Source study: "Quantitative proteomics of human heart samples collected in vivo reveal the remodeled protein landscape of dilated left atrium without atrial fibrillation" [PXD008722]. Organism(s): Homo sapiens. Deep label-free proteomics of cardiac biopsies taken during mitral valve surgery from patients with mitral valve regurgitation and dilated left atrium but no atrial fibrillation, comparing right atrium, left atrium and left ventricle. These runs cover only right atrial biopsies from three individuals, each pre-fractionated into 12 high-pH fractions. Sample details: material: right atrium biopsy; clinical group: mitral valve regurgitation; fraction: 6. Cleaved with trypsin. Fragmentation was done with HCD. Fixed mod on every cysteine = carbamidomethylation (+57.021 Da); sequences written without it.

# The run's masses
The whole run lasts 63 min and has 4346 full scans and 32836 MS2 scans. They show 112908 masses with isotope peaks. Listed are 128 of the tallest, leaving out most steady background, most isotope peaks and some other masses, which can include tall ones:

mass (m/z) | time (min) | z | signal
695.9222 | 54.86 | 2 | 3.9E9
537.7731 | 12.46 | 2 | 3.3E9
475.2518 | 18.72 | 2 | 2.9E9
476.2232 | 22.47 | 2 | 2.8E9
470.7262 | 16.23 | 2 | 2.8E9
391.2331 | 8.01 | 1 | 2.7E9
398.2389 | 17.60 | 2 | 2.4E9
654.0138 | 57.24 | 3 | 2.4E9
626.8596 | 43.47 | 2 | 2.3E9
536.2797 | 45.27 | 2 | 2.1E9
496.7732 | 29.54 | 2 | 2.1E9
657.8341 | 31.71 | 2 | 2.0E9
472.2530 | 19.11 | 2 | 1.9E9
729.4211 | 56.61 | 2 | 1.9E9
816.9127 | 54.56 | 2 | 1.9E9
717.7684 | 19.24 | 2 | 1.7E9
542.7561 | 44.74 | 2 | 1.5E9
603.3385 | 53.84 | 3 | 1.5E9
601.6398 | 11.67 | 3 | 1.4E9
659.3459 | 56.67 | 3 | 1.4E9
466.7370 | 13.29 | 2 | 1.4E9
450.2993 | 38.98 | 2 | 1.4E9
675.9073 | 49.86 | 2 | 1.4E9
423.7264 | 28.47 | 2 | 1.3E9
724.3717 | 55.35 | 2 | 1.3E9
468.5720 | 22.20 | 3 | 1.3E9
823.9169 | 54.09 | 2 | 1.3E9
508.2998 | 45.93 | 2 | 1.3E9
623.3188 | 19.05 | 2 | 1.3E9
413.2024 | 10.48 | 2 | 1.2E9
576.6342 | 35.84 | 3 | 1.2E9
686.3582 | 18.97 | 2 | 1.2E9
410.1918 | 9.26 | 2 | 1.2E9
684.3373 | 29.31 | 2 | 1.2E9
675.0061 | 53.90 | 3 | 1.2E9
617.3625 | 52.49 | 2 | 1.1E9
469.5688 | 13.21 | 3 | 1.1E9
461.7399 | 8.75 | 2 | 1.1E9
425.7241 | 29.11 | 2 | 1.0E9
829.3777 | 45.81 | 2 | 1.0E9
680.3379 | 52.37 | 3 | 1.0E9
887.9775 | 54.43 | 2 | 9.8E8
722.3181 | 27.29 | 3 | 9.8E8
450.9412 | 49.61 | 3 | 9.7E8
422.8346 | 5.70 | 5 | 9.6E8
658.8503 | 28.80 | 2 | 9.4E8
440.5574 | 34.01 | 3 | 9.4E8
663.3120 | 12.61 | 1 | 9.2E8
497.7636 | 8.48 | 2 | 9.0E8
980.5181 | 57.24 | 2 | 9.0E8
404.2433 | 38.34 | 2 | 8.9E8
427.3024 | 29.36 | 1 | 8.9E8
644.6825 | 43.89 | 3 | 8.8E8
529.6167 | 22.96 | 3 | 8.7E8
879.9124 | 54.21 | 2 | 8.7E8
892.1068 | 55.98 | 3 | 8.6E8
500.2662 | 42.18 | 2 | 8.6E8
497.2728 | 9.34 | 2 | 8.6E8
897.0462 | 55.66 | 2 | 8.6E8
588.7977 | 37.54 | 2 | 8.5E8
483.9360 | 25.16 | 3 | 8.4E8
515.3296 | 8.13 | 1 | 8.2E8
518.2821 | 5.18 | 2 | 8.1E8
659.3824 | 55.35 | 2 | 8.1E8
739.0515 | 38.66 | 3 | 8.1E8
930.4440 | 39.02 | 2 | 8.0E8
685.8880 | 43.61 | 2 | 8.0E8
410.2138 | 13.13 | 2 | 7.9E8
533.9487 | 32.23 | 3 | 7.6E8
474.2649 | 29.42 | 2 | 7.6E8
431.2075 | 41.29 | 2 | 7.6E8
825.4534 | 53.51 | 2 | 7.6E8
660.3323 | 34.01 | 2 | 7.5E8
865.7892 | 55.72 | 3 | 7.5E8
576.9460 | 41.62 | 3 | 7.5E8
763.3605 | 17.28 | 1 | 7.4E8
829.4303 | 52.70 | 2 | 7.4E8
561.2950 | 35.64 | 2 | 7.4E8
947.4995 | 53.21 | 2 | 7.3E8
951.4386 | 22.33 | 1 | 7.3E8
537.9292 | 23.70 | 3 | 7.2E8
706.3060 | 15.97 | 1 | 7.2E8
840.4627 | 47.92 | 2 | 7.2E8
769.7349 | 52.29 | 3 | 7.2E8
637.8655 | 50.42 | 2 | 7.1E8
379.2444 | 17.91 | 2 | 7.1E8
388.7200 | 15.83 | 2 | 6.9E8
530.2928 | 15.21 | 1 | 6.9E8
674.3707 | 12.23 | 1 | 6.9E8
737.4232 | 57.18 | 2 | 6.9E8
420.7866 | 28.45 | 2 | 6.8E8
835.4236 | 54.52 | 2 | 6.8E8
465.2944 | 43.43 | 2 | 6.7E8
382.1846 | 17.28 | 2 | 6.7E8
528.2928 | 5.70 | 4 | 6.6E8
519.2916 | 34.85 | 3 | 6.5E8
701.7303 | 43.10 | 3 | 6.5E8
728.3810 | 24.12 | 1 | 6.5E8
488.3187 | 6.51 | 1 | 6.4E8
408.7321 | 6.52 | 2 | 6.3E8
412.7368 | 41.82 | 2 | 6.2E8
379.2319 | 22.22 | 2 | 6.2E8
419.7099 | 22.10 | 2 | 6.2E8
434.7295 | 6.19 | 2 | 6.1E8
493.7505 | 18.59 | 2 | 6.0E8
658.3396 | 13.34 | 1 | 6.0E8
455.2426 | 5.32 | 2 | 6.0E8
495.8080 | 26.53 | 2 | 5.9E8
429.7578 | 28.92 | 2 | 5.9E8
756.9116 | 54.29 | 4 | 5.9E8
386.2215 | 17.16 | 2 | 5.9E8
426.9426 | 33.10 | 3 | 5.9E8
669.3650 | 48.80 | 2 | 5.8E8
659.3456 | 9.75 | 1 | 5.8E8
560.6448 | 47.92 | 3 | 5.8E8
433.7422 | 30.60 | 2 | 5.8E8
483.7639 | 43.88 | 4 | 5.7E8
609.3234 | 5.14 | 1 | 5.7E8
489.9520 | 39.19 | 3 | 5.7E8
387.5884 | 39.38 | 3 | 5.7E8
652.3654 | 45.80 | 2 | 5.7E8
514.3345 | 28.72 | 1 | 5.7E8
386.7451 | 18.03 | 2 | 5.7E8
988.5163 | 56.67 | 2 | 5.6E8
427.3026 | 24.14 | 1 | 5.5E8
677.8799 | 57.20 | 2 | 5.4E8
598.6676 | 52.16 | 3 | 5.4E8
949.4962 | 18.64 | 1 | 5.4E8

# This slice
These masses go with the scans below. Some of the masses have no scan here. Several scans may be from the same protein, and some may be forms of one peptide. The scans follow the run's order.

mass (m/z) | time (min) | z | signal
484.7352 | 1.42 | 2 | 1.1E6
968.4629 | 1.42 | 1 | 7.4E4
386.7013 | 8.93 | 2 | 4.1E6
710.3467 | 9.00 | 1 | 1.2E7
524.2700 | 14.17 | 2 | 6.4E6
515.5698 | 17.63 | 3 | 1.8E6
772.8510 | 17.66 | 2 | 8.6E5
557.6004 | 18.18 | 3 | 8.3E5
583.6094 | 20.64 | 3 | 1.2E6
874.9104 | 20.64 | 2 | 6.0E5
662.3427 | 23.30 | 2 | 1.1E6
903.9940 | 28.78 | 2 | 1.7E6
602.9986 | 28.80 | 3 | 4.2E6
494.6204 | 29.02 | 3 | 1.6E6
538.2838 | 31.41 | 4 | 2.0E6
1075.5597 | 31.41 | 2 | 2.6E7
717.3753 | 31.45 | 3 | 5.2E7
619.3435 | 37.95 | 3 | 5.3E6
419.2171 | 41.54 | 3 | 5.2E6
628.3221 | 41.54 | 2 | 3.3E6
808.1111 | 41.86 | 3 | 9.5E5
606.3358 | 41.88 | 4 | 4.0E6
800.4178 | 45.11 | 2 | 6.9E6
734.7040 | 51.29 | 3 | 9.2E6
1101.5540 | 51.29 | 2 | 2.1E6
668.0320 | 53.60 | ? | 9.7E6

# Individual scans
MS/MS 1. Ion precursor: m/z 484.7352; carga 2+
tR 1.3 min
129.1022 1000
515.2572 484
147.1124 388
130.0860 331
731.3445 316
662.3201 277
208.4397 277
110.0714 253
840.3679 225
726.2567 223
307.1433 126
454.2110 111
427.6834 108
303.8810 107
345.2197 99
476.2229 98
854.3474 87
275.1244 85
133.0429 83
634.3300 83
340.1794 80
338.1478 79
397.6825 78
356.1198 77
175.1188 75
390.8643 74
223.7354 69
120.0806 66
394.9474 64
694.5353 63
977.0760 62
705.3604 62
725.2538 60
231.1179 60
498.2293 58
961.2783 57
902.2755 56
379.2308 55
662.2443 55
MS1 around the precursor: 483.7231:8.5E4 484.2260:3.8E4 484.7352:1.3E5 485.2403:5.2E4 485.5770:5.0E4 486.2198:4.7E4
Peptide matches:
1. KRDDFCK [98%]
From: Guanylate-binding protein 1 (GBP1, P32455) (or a close relative)
Peak assignments: 120.0806 is imm F; 129.1022 is y1-H2O; 130.0860 is y1-NH3; 133.0429 is imm C(cam); 147.1124 is y1; 307.1433 is y2; 454.2110 is y3; 476.2229 is parent-NH3++; 498.2293 is b4-NH3; 515.2572 is b4; 634.3300 is a5; 662.3201 is b5; 840.3679 is y6

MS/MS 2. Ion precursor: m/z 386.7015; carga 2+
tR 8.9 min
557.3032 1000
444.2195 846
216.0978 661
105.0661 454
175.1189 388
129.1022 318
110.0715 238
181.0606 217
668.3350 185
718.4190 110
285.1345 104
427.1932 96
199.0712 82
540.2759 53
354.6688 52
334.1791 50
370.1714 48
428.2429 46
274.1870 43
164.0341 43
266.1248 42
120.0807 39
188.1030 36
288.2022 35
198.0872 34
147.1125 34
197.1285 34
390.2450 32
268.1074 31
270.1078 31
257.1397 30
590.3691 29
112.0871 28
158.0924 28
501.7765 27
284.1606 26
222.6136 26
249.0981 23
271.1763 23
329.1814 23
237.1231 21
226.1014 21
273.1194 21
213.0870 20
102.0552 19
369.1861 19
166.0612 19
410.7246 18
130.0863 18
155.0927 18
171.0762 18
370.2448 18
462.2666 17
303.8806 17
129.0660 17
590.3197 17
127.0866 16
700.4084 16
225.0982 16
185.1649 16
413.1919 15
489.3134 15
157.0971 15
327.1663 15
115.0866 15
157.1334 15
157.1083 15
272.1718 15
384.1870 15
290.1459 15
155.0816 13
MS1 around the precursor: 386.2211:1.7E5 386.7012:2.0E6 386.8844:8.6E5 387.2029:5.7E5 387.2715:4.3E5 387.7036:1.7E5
Peptide matches:
1. SQIGPDR [80%]
2. other [20%]
From: Collagen alpha-6(VI) chain (COL6A6, A6NMZ7), if the peptide is right
Peak assignments: 112.0871 is imm R-NH3; 127.0866 is internal GP-CO; 155.0816 is internal GP; 157.1083 is y1-H2O; 158.0924 is y1-NH3; 175.1189 is y1; 188.1030 is a2; 198.0872 is b2-H2O; 199.0712 is b2-NH3; 213.0870 is internal PD; 216.0978 is b2; 222.6136 is y4++; 270.1078 is internal GPD; 273.1194 is y2-NH3; 290.1459 is y2; 329.1814 is b3; 334.1791 is y6-H2O++; 369.1861 is y3-H2O; 370.1714 is y3-NH3; 427.1932 is y4-NH3; 444.2195 is y4; 540.2759 is y5-NH3; 557.3032 is y5; 668.3350 is y6-NH3

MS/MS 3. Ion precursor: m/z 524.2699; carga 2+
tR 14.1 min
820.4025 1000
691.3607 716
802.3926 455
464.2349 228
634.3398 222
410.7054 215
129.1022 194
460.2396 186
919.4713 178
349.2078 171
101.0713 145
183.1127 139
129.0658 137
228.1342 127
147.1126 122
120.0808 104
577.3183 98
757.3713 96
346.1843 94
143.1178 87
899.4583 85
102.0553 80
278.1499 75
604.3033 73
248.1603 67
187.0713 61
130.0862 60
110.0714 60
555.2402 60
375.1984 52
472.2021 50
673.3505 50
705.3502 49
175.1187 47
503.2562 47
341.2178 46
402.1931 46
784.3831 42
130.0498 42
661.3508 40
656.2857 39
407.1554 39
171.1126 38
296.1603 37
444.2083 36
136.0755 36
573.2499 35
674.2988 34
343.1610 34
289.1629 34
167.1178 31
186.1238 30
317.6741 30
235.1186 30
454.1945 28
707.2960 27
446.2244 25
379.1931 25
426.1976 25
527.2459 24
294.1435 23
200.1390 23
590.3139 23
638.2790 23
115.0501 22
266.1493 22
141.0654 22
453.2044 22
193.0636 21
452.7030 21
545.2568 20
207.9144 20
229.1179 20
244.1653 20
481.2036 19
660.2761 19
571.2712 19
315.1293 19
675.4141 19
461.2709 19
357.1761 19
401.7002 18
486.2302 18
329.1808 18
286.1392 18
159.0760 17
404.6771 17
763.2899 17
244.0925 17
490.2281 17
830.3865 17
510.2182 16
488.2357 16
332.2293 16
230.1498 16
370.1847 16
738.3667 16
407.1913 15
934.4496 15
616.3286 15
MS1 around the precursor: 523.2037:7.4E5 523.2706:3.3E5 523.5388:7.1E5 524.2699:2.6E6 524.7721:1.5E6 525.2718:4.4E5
Peptide matches:
1. GAVQ(+0.98)GGLDTTK [99%]
From: Perilipin-4 (PLIN4, Q96Q06)
Peak assignments: 101.0713 is a2; 115.0501 is internal GG; 129.0658 is b2; 129.1022 is y1-H2O; 130.0862 is y1-NH3; 143.1178 is internal AV-CO; 147.1126 is y1; 159.0760 is internal Q(+0.98)G-CO; 171.1126 is internal AV; 187.0713 is internal Q(+0.98)G; 200.1390 is a3; 228.1342 is b3; 229.1179 is internal VQ(+0.98); 230.1498 is y2-H2O; 244.0925 is internal Q(+0.98)GG; 248.1603 is y2; 286.1392 is internal VQ(+0.98)G; 289.1629 is y5++; 317.6741 is y6++; 329.1808 is a4; 343.1610 is internal VQ(+0.98)GG; 346.1843 is y7++; 349.2078 is y3; 357.1761 is b4; 401.7002 is y8-H2O++; 402.1931 is y8-NH3++; 410.7054 is y8++; 446.2244 is y4-H2O; 453.2044 is b6-H2O; 454.1945 is b6-NH3; 460.2396 is y9++; 464.2349 is y4; 577.3183 is y5; 616.3286 is y6-H2O; 634.3398 is y6; 673.3505 is y7-H2O; 691.3607 is y7; 802.3926 is y8-H2O; 820.4025 is y8; 919.4713 is y9

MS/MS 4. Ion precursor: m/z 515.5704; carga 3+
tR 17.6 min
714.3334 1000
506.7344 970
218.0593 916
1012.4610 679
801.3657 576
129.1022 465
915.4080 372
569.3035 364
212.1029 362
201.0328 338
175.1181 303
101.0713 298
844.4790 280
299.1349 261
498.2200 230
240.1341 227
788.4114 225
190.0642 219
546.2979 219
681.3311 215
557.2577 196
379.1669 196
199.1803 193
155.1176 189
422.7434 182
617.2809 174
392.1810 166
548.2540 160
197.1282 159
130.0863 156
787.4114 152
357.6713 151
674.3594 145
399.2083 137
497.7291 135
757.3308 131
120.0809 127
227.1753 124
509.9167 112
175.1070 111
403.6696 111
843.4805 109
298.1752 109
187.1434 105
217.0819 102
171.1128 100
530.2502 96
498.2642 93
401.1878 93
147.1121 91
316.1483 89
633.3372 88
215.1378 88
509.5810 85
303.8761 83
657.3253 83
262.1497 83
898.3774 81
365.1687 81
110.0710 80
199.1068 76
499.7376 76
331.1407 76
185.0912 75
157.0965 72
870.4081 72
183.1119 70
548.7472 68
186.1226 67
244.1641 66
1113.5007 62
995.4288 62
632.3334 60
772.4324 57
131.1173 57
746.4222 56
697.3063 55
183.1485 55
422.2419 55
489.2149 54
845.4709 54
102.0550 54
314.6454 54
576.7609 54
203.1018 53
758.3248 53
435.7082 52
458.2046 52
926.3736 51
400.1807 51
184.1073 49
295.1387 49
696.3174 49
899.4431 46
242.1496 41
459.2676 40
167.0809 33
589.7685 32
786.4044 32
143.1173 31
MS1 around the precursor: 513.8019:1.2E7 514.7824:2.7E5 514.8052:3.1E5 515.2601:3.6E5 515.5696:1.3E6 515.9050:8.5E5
Peptide matches:
1. GCLTTPNSPSMHSR [99%]
From: Protein cordon-bleu (COBL, O75128)
Peak assignments: 110.0710 is imm H; 157.0965 is internal SP-CO; 167.0809 is internal SP-H2O; 171.1128 is internal TP-CO; 175.1070 is internal TT-CO; 175.1181 is y1; 184.1073 is internal PN-CO; 185.0912 is internal SP; 187.1434 is internal LT-CO; 190.0642 is a2; 197.1282 is internal LT-H2O; 199.1068 is internal TP; 203.1018 is internal TT; 212.1029 is internal PN; 215.1378 is internal LT; 218.0593 is b2; 262.1497 is y2; 299.1349 is internal PNS; 331.1407 is b3; 357.6713 is y6++; 392.1810 is y7-H2O++; 399.2083 is y3; 400.1807 is internal TPNS; 401.1878 is y7++; 458.2046 is y8++; 497.7291 is y9-H2O++; 498.2200 is y9-NH3++; 506.7344 is y9++; 530.2502 is y4; 548.2540 is y10-H2O++; 548.7472 is y10-NH3++; 557.2577 is y10++; 617.2809 is y5; 696.3174 is y6-H2O; 697.3063 is y6-NH3; 714.3334 is y6; 801.3657 is y7; 898.3774 is y8-NH3; 915.4080 is y8; 995.4288 is y9-NH3; 1012.4610 is y9; 1113.5007 is y10

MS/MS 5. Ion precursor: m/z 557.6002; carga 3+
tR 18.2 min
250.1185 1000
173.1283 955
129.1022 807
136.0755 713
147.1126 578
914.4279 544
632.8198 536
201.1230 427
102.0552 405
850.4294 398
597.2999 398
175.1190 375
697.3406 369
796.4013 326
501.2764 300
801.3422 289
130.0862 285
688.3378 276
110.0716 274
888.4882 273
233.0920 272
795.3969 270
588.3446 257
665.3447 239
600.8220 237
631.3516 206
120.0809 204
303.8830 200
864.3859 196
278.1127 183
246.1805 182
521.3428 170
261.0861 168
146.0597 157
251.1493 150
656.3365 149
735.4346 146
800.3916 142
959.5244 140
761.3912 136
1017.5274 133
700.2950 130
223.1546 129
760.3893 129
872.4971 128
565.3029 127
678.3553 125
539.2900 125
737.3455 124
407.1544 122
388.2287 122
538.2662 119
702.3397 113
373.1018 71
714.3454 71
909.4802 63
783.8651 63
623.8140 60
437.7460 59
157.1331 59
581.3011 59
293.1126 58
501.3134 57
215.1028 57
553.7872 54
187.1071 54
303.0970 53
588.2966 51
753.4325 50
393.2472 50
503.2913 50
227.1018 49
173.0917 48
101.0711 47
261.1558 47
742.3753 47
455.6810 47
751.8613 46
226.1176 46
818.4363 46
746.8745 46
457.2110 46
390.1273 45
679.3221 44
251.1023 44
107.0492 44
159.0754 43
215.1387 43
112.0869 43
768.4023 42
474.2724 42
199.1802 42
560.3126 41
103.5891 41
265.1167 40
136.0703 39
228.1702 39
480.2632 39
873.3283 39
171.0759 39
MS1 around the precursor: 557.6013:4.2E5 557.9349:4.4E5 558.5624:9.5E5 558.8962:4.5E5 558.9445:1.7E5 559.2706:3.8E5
Peptide matches:
1. NYEASM(+15.99)SHVDKFVK [99%]
From: Inositol polyphosphate-5-phosphatase A (INPP5A, Q14642)
Peak assignments: 102.0552 is imm E; 110.0716 is imm H; 120.0809 is imm F; 129.1022 is y1-H2O; 130.0862 is y1-NH3; 136.0755 is imm Y; 147.1126 is y1; 228.1702 is y2-H2O; 246.1805 is y2; 250.1185 is a2; 261.0861 is b2-NH3; 278.1127 is b2; 390.1273 is b3-NH3; 393.2472 is y3; 407.1544 is b3; 480.2632 is y8++; 521.3428 is y4; 553.7872 is y9++; 565.3029 is y10-CH4SO++; 588.2966 is y10-H2O++; 597.2999 is y10++; 600.8220 is y11-CH4SO++; 623.8140 is y11-H2O++; 632.8198 is y11++; 665.3447 is y12-CH4SO++; 688.3378 is y12-H2O++; 697.3406 is y12++; 735.4346 is y6; 872.4971 is y7; 959.5244 is y8

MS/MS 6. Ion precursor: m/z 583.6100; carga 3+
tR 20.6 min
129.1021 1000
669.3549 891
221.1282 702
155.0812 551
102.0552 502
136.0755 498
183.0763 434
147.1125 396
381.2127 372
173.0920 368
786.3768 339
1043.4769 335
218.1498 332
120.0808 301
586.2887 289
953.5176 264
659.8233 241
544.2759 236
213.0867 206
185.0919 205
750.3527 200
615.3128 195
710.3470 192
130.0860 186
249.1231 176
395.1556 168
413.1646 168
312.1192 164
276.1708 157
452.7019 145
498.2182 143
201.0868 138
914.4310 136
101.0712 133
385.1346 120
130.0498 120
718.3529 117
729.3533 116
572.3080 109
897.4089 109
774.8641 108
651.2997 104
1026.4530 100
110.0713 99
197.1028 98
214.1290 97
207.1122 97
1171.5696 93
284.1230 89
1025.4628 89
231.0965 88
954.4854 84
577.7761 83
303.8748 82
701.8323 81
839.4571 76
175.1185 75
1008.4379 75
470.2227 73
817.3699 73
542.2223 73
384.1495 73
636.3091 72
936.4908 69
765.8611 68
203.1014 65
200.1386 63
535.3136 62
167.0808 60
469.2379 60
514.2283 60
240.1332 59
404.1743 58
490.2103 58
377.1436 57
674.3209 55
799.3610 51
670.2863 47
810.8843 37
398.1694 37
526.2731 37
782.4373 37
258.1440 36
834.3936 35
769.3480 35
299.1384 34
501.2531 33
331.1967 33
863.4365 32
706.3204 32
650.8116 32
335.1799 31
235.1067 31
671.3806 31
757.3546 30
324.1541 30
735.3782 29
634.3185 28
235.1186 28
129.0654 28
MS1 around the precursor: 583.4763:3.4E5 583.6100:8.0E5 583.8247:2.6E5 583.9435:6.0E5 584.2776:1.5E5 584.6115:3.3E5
Peptide matches:
1. EAETFKEQGNAYYAK [99%]
From: DnaJ homolog subfamily C member 7 (DNAJC7, Q99615)
Peak assignments: 101.0712 is imm Q; 102.0552 is a1; 120.0808 is imm F; 129.1021 is y1-H2O; 130.0860 is y1-NH3; 136.0755 is imm Y; 147.1125 is y1; 173.0920 is a2; 183.0763 is b2-H2O; 200.1386 is y2-H2O; 201.0868 is b2; 203.1014 is internal ET-CO; 207.1122 is internal AY-CO; 213.0867 is internal ET-H2O; 218.1498 is y2; 221.1282 is internal TF-CO; 231.0965 is internal ET; 235.1067 is internal AY; 240.1332 is internal KE-H2O; 249.1231 is internal TF; 258.1440 is internal KE; 276.1708 is internal FK; 312.1192 is b3-H2O; 381.2127 is y3; 398.1694 is internal AYY; 413.1646 is b4-H2O; 544.2759 is y4; 577.7761 is y10-NH3++; 586.2887 is y10++; 615.3128 is y5; 650.8116 is y11-H2O++; 659.8233 is y11++; 701.8323 is y12-NH3++; 710.3470 is y12++; 729.3533 is y6; 765.8611 is y13-H2O++; 769.3480 is y7-NH3; 774.8641 is y13++; 786.3768 is y7; 817.3699 is b7-H2O; 897.4089 is y8-NH3; 914.4310 is y8; 1025.4628 is y9-H2O; 1026.4530 is y9-NH3; 1043.4769 is y9; 1171.5696 is y10

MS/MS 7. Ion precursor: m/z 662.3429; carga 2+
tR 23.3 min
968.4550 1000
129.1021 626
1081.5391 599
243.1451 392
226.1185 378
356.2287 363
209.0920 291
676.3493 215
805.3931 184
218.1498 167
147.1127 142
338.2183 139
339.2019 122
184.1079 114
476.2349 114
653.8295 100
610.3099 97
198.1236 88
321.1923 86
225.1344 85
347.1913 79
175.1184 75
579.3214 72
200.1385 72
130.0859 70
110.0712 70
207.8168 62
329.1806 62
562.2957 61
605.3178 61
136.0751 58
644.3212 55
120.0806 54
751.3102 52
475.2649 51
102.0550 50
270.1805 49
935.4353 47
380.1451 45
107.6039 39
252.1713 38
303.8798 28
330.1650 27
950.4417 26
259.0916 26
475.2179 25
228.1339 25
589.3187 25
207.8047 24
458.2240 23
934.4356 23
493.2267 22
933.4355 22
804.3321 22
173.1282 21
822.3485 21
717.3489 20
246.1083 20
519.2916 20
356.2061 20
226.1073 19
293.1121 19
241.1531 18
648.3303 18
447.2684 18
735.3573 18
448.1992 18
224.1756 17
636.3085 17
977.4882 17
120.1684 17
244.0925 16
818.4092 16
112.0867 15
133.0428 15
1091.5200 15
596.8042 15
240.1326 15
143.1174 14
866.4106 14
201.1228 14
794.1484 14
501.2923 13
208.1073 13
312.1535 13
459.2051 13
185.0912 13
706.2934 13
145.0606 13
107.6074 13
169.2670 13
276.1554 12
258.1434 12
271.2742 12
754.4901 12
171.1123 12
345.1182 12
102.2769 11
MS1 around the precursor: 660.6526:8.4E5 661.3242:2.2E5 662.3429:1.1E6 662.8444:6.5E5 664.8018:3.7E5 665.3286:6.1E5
Peptide matches:
1. NKIYESIEEAK [99%]
From: Rho-associated protein kinase 2 (ROCK2, O75116)
Peak assignments: 102.0550 is imm E; 129.1021 is y1-H2O; 130.0859 is y1-NH3; 136.0751 is imm Y; 147.1127 is y1; 200.1385 is y2-H2O; 201.1228 is y2-NH3; 218.1498 is y2; 225.1344 is b2-H2O; 226.1185 is b2-NH3; 243.1451 is b2; 259.0916 is internal EE; 293.1121 is internal YE; 329.1806 is y3-H2O; 330.1650 is y3-NH3; 338.2183 is b3-H2O; 339.2019 is b3-NH3; 347.1913 is y3; 356.2287 is b3; 380.1451 is internal YES; 458.2240 is y4-H2O; 459.2051 is y4-NH3; 476.2349 is y4; 493.2267 is internal IYES; 519.2916 is b4; 589.3187 is y5; 596.8042 is y10-NH3++; 605.3178 is y10++; 648.3303 is b5; 653.8295 is parent-NH3++; 676.3493 is y6; 717.3489 is b6-H2O; 805.3931 is y7; 950.4417 is y8-H2O; 968.4550 is y8; 977.4882 is b8; 1081.5391 is y9

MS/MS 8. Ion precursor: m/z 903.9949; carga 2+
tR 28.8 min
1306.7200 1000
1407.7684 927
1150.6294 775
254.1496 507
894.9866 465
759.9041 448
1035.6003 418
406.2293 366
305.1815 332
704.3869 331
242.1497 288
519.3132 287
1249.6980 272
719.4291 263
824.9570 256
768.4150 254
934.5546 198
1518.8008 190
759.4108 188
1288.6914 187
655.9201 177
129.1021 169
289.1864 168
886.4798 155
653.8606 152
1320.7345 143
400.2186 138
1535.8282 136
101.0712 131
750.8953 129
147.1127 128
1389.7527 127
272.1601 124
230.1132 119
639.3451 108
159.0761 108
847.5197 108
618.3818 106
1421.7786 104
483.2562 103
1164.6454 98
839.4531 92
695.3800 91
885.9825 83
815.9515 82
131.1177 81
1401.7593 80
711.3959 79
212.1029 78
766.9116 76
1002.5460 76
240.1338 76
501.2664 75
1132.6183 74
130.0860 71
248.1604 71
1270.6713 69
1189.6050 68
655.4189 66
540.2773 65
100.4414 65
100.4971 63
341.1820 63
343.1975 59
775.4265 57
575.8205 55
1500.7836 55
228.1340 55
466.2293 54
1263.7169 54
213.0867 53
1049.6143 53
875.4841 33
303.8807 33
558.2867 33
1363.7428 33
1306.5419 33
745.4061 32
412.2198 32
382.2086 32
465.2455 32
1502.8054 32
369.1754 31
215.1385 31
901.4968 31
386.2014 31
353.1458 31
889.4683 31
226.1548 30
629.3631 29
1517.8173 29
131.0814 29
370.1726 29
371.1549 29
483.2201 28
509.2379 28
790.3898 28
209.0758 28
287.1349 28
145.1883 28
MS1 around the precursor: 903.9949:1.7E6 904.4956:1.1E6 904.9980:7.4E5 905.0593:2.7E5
Peptide matches:
1. GTIQTGVDTSKTVLTGTK [99%]
From: Perilipin-4 (PLIN4, Q96Q06)
Peak assignments: 101.0712 is imm Q; 129.1021 is y1-H2O; 130.0860 is y1-NH3; 131.0814 is a2; 147.1127 is y1; 159.0761 is b2; 212.1029 is internal QT-H2O; 215.1385 is internal TI; 230.1132 is internal QT; 242.1497 is internal IQ; 248.1604 is y2; 254.1496 is b3-H2O; 272.1601 is b3; 287.1349 is internal QTG; 305.1815 is y3; 343.1975 is internal TIQ; 382.2086 is b4-H2O; 386.2014 is internal QTGV; 400.2186 is b4; 406.2293 is y4; 483.2562 is b5-H2O; 501.2664 is b5; 519.3132 is y5; 540.2773 is b6-H2O; 558.2867 is b6; 575.8205 is y11++; 618.3818 is y6; 639.3451 is b7-H2O; 653.8606 is y13++; 695.3800 is y14-H2O++; 704.3869 is y14++; 719.4291 is y7; 759.4108 is y15-H2O++; 759.9041 is y15-NH3++; 768.4150 is y15++; 815.9515 is y16-H2O++; 824.9570 is y16++; 847.5197 is y8; 875.4841 is y17++; 894.9866 is parent-H2O++; 934.5546 is y9; 1035.6003 is y10; 1132.6183 is y11-H2O; 1150.6294 is y11; 1189.6050 is b12; 1249.6980 is y12; 1270.6713 is b13-H2O; 1306.7200 is y13; 1389.7527 is y14-H2O; 1401.7593 is b14; 1407.7684 is y14; 1502.8054 is b15; 1517.8173 is y15-H2O; 1518.8008 is y15-NH3; 1535.8282 is y15

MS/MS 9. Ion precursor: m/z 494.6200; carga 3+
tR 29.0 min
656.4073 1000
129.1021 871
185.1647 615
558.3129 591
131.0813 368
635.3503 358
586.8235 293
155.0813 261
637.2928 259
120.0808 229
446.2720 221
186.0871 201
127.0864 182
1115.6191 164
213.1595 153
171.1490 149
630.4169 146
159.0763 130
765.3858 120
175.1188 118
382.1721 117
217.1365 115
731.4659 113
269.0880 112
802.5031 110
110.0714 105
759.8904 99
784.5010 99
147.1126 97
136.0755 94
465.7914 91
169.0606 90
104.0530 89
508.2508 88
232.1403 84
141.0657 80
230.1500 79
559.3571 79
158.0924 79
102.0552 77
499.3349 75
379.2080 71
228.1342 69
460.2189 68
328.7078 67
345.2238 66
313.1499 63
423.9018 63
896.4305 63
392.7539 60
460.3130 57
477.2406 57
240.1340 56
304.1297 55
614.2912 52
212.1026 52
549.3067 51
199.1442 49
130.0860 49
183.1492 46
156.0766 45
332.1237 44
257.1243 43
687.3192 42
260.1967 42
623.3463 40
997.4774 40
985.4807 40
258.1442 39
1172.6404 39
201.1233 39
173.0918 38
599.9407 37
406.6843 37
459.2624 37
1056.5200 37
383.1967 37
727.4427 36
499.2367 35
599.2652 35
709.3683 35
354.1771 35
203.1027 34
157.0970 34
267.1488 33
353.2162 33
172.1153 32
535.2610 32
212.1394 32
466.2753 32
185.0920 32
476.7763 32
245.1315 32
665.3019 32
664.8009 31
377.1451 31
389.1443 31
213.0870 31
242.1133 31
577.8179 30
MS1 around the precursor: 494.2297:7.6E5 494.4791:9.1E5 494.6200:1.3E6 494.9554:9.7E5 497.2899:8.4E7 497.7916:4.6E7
Peptide matches: unidentified
A peptide near this m/z would explain some peaks: ANATGISLIK (2+, m/z 494.30): 147.1126 is y1; 186.0871 is b2; 257.1243 is b3; 260.1967 is y2; 460.3130 is y4; 630.4169 is y6; 731.4659 is y7; 802.5031 is y8

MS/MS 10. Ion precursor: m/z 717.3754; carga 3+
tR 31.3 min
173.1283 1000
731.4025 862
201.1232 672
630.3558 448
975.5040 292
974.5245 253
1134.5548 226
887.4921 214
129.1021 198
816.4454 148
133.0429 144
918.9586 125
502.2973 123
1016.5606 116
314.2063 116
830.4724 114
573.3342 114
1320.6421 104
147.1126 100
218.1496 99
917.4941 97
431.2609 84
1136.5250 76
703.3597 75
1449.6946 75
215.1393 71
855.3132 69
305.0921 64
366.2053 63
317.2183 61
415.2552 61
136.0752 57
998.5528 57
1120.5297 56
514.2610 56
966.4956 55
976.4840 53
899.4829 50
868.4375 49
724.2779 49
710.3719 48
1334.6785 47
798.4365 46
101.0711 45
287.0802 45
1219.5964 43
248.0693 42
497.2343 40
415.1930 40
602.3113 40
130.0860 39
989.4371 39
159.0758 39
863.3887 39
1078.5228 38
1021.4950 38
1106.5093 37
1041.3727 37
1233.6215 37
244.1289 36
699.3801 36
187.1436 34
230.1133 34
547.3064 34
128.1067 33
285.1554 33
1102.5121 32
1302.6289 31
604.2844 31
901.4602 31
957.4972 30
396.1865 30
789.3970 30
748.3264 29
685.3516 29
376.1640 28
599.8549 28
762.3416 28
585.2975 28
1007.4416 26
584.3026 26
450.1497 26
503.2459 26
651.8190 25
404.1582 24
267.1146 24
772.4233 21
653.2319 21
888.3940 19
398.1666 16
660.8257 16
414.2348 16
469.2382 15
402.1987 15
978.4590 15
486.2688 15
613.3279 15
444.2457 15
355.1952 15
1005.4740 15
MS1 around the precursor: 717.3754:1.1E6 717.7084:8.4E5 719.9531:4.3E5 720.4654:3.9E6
Peptide matches:
1. TVLTGTKDTVCSGVTGAANVAK [99%]
From: Perilipin-4 (PLIN4, Q96Q06)
Peak assignments: 129.1021 is y1-H2O; 130.0860 is y1-NH3; 133.0429 is imm C(cam); 147.1126 is y1; 159.0758 is internal TG; 173.1283 is a2; 187.1436 is internal LT-CO; 201.1232 is b2; 215.1393 is internal LT; 218.1496 is y2; 230.1133 is internal TGA; 244.1289 is internal KD; 248.0693 is internal CS; 285.1554 is internal ANV; 287.0802 is internal CSG-H2O; 305.0921 is internal CSG; 314.2063 is b3; 317.2183 is y3; 366.2053 is y8++; 402.1987 is internal GTKD; 404.1582 is internal VCSG; 414.2348 is y4-NH3; 415.2552 is b4; 431.2609 is y4; 444.2457 is y10++; 502.2973 is y5; 613.3279 is y7-NH3; 630.3558 is y7; 651.8190 is b13-H2O++; 660.8257 is b13++; 731.4025 is y8; 789.3970 is b16++; 798.4365 is b8-H2O; 816.4454 is b8; 830.4724 is y9; 868.4375 is y18++; 887.4921 is y10; 899.4829 is b9-H2O; 917.4941 is b9; 918.9586 is y19++; 957.4972 is y11-NH3; 966.4956 is y20-H2O++; 974.5245 is y11; 975.5040 is y20++; 998.5528 is b10-H2O; 1016.5606 is b10; 1134.5548 is y12; 1233.6215 is y13; 1302.6289 is b13-H2O; 1320.6421 is b13; 1334.6785 is y14; 1449.6946 is y15

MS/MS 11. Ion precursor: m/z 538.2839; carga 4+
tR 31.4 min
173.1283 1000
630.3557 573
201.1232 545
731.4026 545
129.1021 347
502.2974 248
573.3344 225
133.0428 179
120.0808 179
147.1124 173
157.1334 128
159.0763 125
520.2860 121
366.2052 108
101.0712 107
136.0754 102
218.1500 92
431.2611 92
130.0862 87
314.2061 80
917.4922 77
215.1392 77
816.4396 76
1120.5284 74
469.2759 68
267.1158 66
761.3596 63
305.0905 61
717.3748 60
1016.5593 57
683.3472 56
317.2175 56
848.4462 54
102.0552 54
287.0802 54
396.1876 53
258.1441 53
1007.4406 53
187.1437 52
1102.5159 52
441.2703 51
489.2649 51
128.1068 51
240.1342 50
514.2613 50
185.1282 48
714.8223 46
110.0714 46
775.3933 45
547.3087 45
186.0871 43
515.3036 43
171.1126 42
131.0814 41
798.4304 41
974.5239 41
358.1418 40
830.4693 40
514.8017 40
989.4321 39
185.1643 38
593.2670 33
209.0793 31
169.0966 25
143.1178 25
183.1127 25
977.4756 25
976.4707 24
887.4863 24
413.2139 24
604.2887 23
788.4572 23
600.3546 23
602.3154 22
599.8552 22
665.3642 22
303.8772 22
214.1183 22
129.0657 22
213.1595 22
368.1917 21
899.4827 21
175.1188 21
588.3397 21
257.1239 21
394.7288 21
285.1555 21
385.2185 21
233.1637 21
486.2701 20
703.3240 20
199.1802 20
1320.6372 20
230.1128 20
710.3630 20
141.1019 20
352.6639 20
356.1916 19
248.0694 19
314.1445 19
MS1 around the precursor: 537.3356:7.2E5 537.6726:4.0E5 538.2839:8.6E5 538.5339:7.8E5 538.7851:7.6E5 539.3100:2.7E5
The same neutral mass as scan 10, at another charge and at about the same time. Shared peaks include that scan's y4, y5, y7, y8, y8++, y9, y10 and y11.
Peptide matches:
1. TVLTGTKDTVCSGVTGAANVAK [99%]
From: Perilipin-4 (PLIN4, Q96Q06)
Peak assignments: 101.0712 is internal GA-CO; 129.0657 is internal GA; 129.1021 is y1-H2O; 130.0862 is y1-NH3; 131.0814 is internal TG-CO; 133.0428 is imm C(cam); 143.1178 is internal VA-CO; 147.1124 is y1; 159.0763 is internal TG; 171.1126 is internal VA; 173.1283 is a2; 183.1127 is b2-H2O; 185.1643 is internal VL-CO; 186.0871 is internal AN; 187.1437 is internal LT-CO; 201.1232 is b2; 213.1595 is internal VL; 214.1183 is internal NV; 215.1392 is internal LT; 218.1500 is y2; 230.1128 is internal TGA; 240.1342 is internal GVT-H2O; 248.0694 is internal CS; 257.1239 is internal AAN; 258.1441 is internal GVT; 285.1555 is internal ANV; 287.0802 is internal CSG-H2O; 305.0905 is internal CSG; 314.1445 is internal GAAN; 314.2061 is b3; 317.2175 is y3; 356.1916 is internal AANV; 366.2052 is y8++; 431.2611 is y4; 502.2974 is y5; 630.3557 is y7; 710.3630 is b14++; 717.3748 is parent+++; 731.4026 is y8; 798.4304 is b8-H2O; 816.4396 is b8; 830.4693 is y9; 887.4863 is y10; 899.4827 is b9-H2O; 917.4922 is b9; 974.5239 is y11; 1016.5593 is b10; 1320.6372 is b13

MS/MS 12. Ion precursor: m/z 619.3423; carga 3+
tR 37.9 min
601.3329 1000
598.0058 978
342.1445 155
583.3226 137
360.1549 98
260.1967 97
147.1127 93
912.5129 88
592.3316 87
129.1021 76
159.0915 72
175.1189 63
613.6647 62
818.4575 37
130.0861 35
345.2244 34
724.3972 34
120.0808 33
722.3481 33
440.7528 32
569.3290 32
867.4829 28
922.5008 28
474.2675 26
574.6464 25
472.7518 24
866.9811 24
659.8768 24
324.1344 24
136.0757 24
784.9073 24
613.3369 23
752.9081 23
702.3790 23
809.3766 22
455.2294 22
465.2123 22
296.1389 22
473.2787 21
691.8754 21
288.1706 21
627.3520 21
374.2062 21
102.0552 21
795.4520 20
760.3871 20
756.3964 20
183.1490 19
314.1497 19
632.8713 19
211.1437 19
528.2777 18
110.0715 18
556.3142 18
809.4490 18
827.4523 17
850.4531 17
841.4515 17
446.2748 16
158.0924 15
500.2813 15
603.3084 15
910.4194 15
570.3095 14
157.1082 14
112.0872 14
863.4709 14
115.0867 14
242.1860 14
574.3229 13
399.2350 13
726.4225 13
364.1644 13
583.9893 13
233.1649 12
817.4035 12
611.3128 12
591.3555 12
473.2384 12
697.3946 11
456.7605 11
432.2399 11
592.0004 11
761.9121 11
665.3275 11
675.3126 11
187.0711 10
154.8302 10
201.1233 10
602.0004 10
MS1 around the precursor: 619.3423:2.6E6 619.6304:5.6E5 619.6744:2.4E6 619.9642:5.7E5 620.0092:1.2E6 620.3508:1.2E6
Peptide matches:
1. RLEEM(+15.99)LRPLVEEGLR [90%]
From: Delta-aminolevulinic acid dehydratase (ALAD, P13716)
Peak assignments: 102.0552 is imm E; 112.0872 is imm R-NH3; 157.1082 is y1-H2O; 158.0924 is y1-NH3; 175.1189 is y1; 345.2244 is y3; 399.2350 is b3; 456.7605 is y8++; 472.7518 is b7++; 474.2675 is y4; 500.2813 is a4; 528.2777 is b4; 591.3555 is y10++; 598.0058 is parent-CH4SO+++; 603.3084 is y5; 611.3128 is b5-CH4SO; 613.3369 is parent-H2O+++; 613.6647 is parent-NH3+++; 627.3520 is b10++; 675.3126 is b5; 691.8754 is b11++; 702.3790 is y6; 724.3972 is b6-CH4SO; 756.3964 is b12++; 784.9073 is b13++; 818.4575 is y14-CH4SO++; 841.4515 is b14++; 850.4531 is y14++; 912.5129 is y8

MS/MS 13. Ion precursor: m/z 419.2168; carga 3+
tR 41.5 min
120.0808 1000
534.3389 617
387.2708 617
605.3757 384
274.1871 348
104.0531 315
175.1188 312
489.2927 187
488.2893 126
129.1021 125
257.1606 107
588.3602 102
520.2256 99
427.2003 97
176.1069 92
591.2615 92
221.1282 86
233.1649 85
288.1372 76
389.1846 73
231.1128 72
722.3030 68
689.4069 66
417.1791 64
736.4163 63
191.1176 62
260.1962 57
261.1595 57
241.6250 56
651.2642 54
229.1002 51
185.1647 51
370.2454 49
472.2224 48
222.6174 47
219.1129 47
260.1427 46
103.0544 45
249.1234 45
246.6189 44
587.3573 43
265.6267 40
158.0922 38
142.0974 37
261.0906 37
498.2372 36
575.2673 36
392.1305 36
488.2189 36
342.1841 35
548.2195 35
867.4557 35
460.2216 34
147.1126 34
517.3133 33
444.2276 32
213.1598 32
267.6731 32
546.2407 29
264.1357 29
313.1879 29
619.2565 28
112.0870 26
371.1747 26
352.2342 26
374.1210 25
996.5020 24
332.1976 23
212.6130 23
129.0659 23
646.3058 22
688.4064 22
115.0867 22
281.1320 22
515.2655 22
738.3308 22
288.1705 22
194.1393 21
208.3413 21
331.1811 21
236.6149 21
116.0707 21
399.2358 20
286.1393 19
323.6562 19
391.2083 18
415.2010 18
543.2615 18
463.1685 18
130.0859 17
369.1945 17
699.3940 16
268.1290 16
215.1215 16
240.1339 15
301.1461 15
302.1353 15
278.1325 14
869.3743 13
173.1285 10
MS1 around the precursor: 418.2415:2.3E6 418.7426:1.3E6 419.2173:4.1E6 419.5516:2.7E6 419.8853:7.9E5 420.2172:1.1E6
Peptide matches:
1. MKEMMAFLVR [99%]
From: Collagen alpha-6(VI) chain (COL6A6, A6NMZ7)
Peak assignments: 104.0531 is imm M; 112.0870 is imm R-NH3; 120.0808 is imm F; 158.0922 is y1-NH3; 175.1188 is y1; 185.1647 is internal LV-CO; 191.1176 is internal AF-CO; 194.1393 is y3++; 213.1598 is internal LV; 219.1129 is internal AF; 233.1649 is internal FL-CO; 257.1606 is y2-NH3; 260.1427 is b2; 261.0906 is internal EM; 261.1595 is internal FL; 267.6731 is y4++; 274.1871 is y2; 332.1976 is internal AFL; 370.2454 is y3-NH3; 371.1747 is b3-H2O; 374.1210 is internal EMM-H2O; 387.2708 is y3; 389.1846 is b3; 392.1305 is internal EMM; 463.1685 is internal EMMA; 517.3133 is y4-NH3; 520.2256 is b4; 534.3389 is y4; 605.3757 is y5; 651.2642 is b5; 722.3030 is b6; 736.4163 is y6; 867.4557 is y7; 869.3743 is b7; 996.5020 is y8

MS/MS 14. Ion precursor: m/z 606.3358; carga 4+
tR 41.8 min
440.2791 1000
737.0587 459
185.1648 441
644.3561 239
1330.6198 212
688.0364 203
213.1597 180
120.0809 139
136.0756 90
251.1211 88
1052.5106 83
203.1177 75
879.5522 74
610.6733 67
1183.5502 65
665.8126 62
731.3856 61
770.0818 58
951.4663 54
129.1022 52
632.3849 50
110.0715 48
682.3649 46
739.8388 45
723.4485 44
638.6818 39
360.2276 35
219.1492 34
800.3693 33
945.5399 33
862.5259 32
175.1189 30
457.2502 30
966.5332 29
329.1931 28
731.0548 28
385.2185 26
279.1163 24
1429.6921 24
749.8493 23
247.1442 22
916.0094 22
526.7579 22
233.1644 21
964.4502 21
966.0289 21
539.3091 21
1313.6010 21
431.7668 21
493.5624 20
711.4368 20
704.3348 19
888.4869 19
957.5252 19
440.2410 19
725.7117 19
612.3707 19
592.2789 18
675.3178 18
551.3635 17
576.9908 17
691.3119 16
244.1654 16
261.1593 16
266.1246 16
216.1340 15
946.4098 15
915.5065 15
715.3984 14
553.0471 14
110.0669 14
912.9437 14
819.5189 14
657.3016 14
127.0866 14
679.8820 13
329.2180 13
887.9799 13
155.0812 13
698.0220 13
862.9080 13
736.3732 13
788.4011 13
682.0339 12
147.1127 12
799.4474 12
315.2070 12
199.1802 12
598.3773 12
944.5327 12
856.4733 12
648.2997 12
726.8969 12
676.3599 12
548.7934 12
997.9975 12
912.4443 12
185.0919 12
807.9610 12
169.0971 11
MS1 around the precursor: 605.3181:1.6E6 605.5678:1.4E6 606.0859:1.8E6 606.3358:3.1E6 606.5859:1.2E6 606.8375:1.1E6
Peptide matches:
1. IVFMTTNHVDRLDPALIRPGR selected as M+1 [99%]
From: Mitochondrial chaperone BCS1 (BCS1L, Q9Y276)
Peak assignments: 110.0715 is imm H; 120.0809 is imm F; 127.0866 is internal PG-CO; 155.0812 is internal PG; 169.0971 is internal PA; 175.1189 is y1; 185.1648 is a2; 213.1597 is b2; 219.1492 is internal VF-CO; 247.1442 is internal VF; 251.1211 is internal FM-CO; 279.1163 is internal FM; 329.1931 is y3; 360.2276 is b3; 385.2185 is internal DRL; 431.7668 is y8-NH3++; 440.2791 is y8++; 551.3635 is internal PALIR; 553.0471 is y19++++; 576.9908 is y15+++; 598.3773 is y5; 610.6733 is y16+++; 632.3849 is y11++; 644.3561 is y17+++; 688.0364 is y18+++; 737.0587 is y19+++; 770.0818 is y20+++; 799.4474 is y14-NH3++; 807.9610 is y14++; 856.4733 is y15-NH3++; 862.5259 is y8-NH3; 879.5522 is y8; 915.5065 is y16++; 916.0094 is y16++ 13C; 957.5252 is y17-NH3++; 966.0289 is y17++; 966.5332 is y17++ 13C

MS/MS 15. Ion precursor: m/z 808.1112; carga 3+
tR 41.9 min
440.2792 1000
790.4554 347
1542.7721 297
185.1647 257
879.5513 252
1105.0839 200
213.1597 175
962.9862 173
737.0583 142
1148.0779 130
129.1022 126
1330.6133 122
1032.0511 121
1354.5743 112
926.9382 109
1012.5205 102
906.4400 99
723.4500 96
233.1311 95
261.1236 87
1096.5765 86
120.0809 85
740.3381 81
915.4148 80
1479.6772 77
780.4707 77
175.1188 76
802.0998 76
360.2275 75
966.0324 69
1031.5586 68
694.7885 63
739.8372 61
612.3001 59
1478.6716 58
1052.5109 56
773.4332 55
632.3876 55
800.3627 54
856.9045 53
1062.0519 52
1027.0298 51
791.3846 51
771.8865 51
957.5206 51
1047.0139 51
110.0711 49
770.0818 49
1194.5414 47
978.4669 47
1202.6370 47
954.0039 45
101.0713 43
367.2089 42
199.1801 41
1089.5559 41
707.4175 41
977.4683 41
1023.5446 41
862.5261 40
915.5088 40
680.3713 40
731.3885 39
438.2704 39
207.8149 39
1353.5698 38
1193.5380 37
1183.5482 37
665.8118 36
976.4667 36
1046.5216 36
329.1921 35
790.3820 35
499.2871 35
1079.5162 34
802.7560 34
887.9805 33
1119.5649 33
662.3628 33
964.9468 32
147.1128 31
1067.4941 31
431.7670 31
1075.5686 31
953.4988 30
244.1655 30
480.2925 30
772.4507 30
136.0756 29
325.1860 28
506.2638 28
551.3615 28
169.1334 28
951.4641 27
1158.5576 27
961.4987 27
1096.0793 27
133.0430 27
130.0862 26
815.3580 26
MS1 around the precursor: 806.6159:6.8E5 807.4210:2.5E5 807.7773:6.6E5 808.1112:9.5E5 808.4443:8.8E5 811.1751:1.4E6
Peptide matches:
1. IVFMTTNHVDRLDPALIRPGR selected as M+1 [90%]
From: Mitochondrial chaperone BCS1 (BCS1L, Q9Y276)
Peak assignments: 110.0711 is imm H; 120.0809 is imm F; 175.1188 is y1; 185.1647 is a2; 213.1597 is b2; 329.1921 is y3; 360.2275 is b3; 431.7670 is y8-NH3++; 440.2792 is y8++; 632.3876 is y11++; 737.0583 is y19+++; 770.0818 is y20+++; 771.8865 is b13++; 790.3820 is b7-NH3; 791.3846 is b7-NH3 13C; 802.0998 is parent-NH3+++; 862.5261 is y8-NH3; 879.5513 is y8; 915.5088 is y16++; 957.5206 is y17-NH3++; 966.0324 is y17++; 1031.5586 is y18++; 1032.0511 is y18++ 13C; 1096.0793 is y19-H2O++; 1096.5765 is y19-NH3++; 1105.0839 is y19++; 1158.5576 is b10; 1542.7721 is b13

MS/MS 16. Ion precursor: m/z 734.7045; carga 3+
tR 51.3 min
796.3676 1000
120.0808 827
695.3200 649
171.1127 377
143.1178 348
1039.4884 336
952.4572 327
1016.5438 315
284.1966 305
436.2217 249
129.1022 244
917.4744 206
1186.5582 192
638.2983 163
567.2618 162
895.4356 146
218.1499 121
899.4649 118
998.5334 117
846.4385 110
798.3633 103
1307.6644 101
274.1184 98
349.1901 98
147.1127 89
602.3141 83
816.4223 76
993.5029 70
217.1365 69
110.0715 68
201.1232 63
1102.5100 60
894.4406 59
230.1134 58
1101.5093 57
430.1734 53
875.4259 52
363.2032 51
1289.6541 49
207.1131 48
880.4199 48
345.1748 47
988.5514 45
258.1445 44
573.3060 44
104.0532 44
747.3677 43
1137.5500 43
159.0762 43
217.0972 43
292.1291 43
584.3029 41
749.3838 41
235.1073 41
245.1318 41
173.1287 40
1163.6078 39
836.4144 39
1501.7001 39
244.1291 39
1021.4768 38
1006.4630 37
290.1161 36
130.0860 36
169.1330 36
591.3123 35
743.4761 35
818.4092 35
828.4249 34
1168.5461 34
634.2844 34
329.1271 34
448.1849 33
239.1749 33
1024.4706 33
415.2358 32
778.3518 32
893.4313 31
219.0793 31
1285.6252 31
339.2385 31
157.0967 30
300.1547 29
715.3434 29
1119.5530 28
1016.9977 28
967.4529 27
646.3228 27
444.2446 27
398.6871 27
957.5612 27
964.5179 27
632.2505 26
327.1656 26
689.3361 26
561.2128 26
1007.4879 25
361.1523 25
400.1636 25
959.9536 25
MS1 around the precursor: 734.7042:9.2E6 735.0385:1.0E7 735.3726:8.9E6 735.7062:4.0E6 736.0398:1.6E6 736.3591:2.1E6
Peptide matches:
1. AVLMGTKDTVFSGVTGAMSMAK [99%]
From: Perilipin-4 (PLIN4, Q96Q06)
Peak assignments: 104.0532 is imm M; 120.0808 is imm F; 129.1022 is y1-H2O; 130.0860 is y1-NH3; 143.1178 is a2; 147.1127 is y1; 157.0967 is internal GV; 159.0762 is internal GT; 171.1127 is b2; 201.1232 is y2-NH3; 207.1131 is internal FS-CO; 217.0972 is internal FS-H2O; 217.1365 is internal LM-CO; 218.1499 is y2; 219.0793 is internal MS; 230.1134 is internal TGA; 235.1073 is internal FS; 244.1291 is internal KD; 245.1318 is internal LM; 258.1445 is internal GVT; 274.1184 is internal FSG-H2O; 284.1966 is b3; 290.1161 is internal MGT; 292.1291 is internal FSG; 327.1656 is internal TKD-H2O; 345.1748 is internal TKD; 349.1901 is y3; 361.1523 is internal TGAM; 398.6871 is y8++; 415.2358 is b4; 436.2217 is y4; 444.2446 is internal KDTV; 567.2618 is y5; 573.3060 is b6; 638.2983 is y6; 695.3200 is y7; 778.3518 is y8-H2O; 796.3676 is y8; 816.4223 is b8; 875.4259 is b18-NH3++; 894.4406 is y18++; 895.4356 is y9; 899.4649 is b9-H2O; 917.4744 is b9; 952.4572 is y10; 959.9536 is y19++; 988.5514 is a10; 998.5334 is b10-H2O; 1007.4879 is y20-H2O++; 1016.5438 is b10; 1021.4768 is y11-H2O; 1039.4884 is y11; 1163.6078 is b11; 1168.5461 is y12-H2O; 1186.5582 is y12; 1285.6252 is y13; 1289.6541 is b13-H2O; 1307.6644 is b13; 1501.7001 is y15

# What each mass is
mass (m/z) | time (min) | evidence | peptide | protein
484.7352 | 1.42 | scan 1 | KRDDFCK | GBP1 (or a close relative)
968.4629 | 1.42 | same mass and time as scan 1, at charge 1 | KRDDFCK | GBP1 (or a close relative)
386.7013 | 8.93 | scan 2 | SQIGPDR (uncertain) | COL6A6, if the peptide is right
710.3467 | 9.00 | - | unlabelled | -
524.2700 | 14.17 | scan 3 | GAVQ(+0.98)GGLDTTK | PLIN4
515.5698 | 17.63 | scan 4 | GCLTTPNSPSMHSR | COBL
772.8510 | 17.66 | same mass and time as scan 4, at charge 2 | GCLTTPNSPSMHSR | COBL
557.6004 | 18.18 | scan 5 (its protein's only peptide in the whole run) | NYEASM(+15.99)SHVDKFVK | INPP5A (rests on one peptide)
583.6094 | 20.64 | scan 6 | EAETFKEQGNAYYAK | DNAJC7
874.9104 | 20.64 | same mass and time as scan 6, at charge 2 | EAETFKEQGNAYYAK | DNAJC7
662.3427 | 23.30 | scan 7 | NKIYESIEEAK | ROCK2
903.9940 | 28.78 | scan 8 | GTIQTGVDTSKTVLTGTK | PLIN4
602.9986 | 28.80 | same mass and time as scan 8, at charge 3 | GTIQTGVDTSKTVLTGTK | PLIN4
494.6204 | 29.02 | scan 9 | unlabelled | -
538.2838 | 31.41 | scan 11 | TVLTGTKDTVCSGVTGAANVAK | PLIN4
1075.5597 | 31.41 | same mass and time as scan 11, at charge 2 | TVLTGTKDTVCSGVTGAANVAK | PLIN4
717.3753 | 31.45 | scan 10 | TVLTGTKDTVCSGVTGAANVAK | PLIN4
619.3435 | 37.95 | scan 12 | RLEEM(+15.99)LRPLVEEGLR | ALAD
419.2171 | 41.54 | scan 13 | MKEMMAFLVR | COL6A6
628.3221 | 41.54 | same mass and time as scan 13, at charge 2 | MKEMMAFLVR | COL6A6
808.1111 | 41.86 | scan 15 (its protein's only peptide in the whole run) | IVFMTTNHVDRLDPALIRPGR selected as M+1 | BCS1L (rests on one peptide)
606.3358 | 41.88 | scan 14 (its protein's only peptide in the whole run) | IVFMTTNHVDRLDPALIRPGR selected as M+1 | BCS1L (rests on one peptide)
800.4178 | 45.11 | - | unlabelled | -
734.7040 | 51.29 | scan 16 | AVLMGTKDTVFSGVTGAMSMAK | PLIN4
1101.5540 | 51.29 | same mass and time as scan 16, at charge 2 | AVLMGTKDTVFSGVTGAMSMAK | PLIN4
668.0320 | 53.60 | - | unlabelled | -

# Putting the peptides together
- Scans 3, 8, 10, 11 and 16: 4 peptides of Perilipin-4 (PLIN4, Q96Q06). These scans cover residues 284-301, 482-492, 724-745 and 988-1009 of its 1371 residues.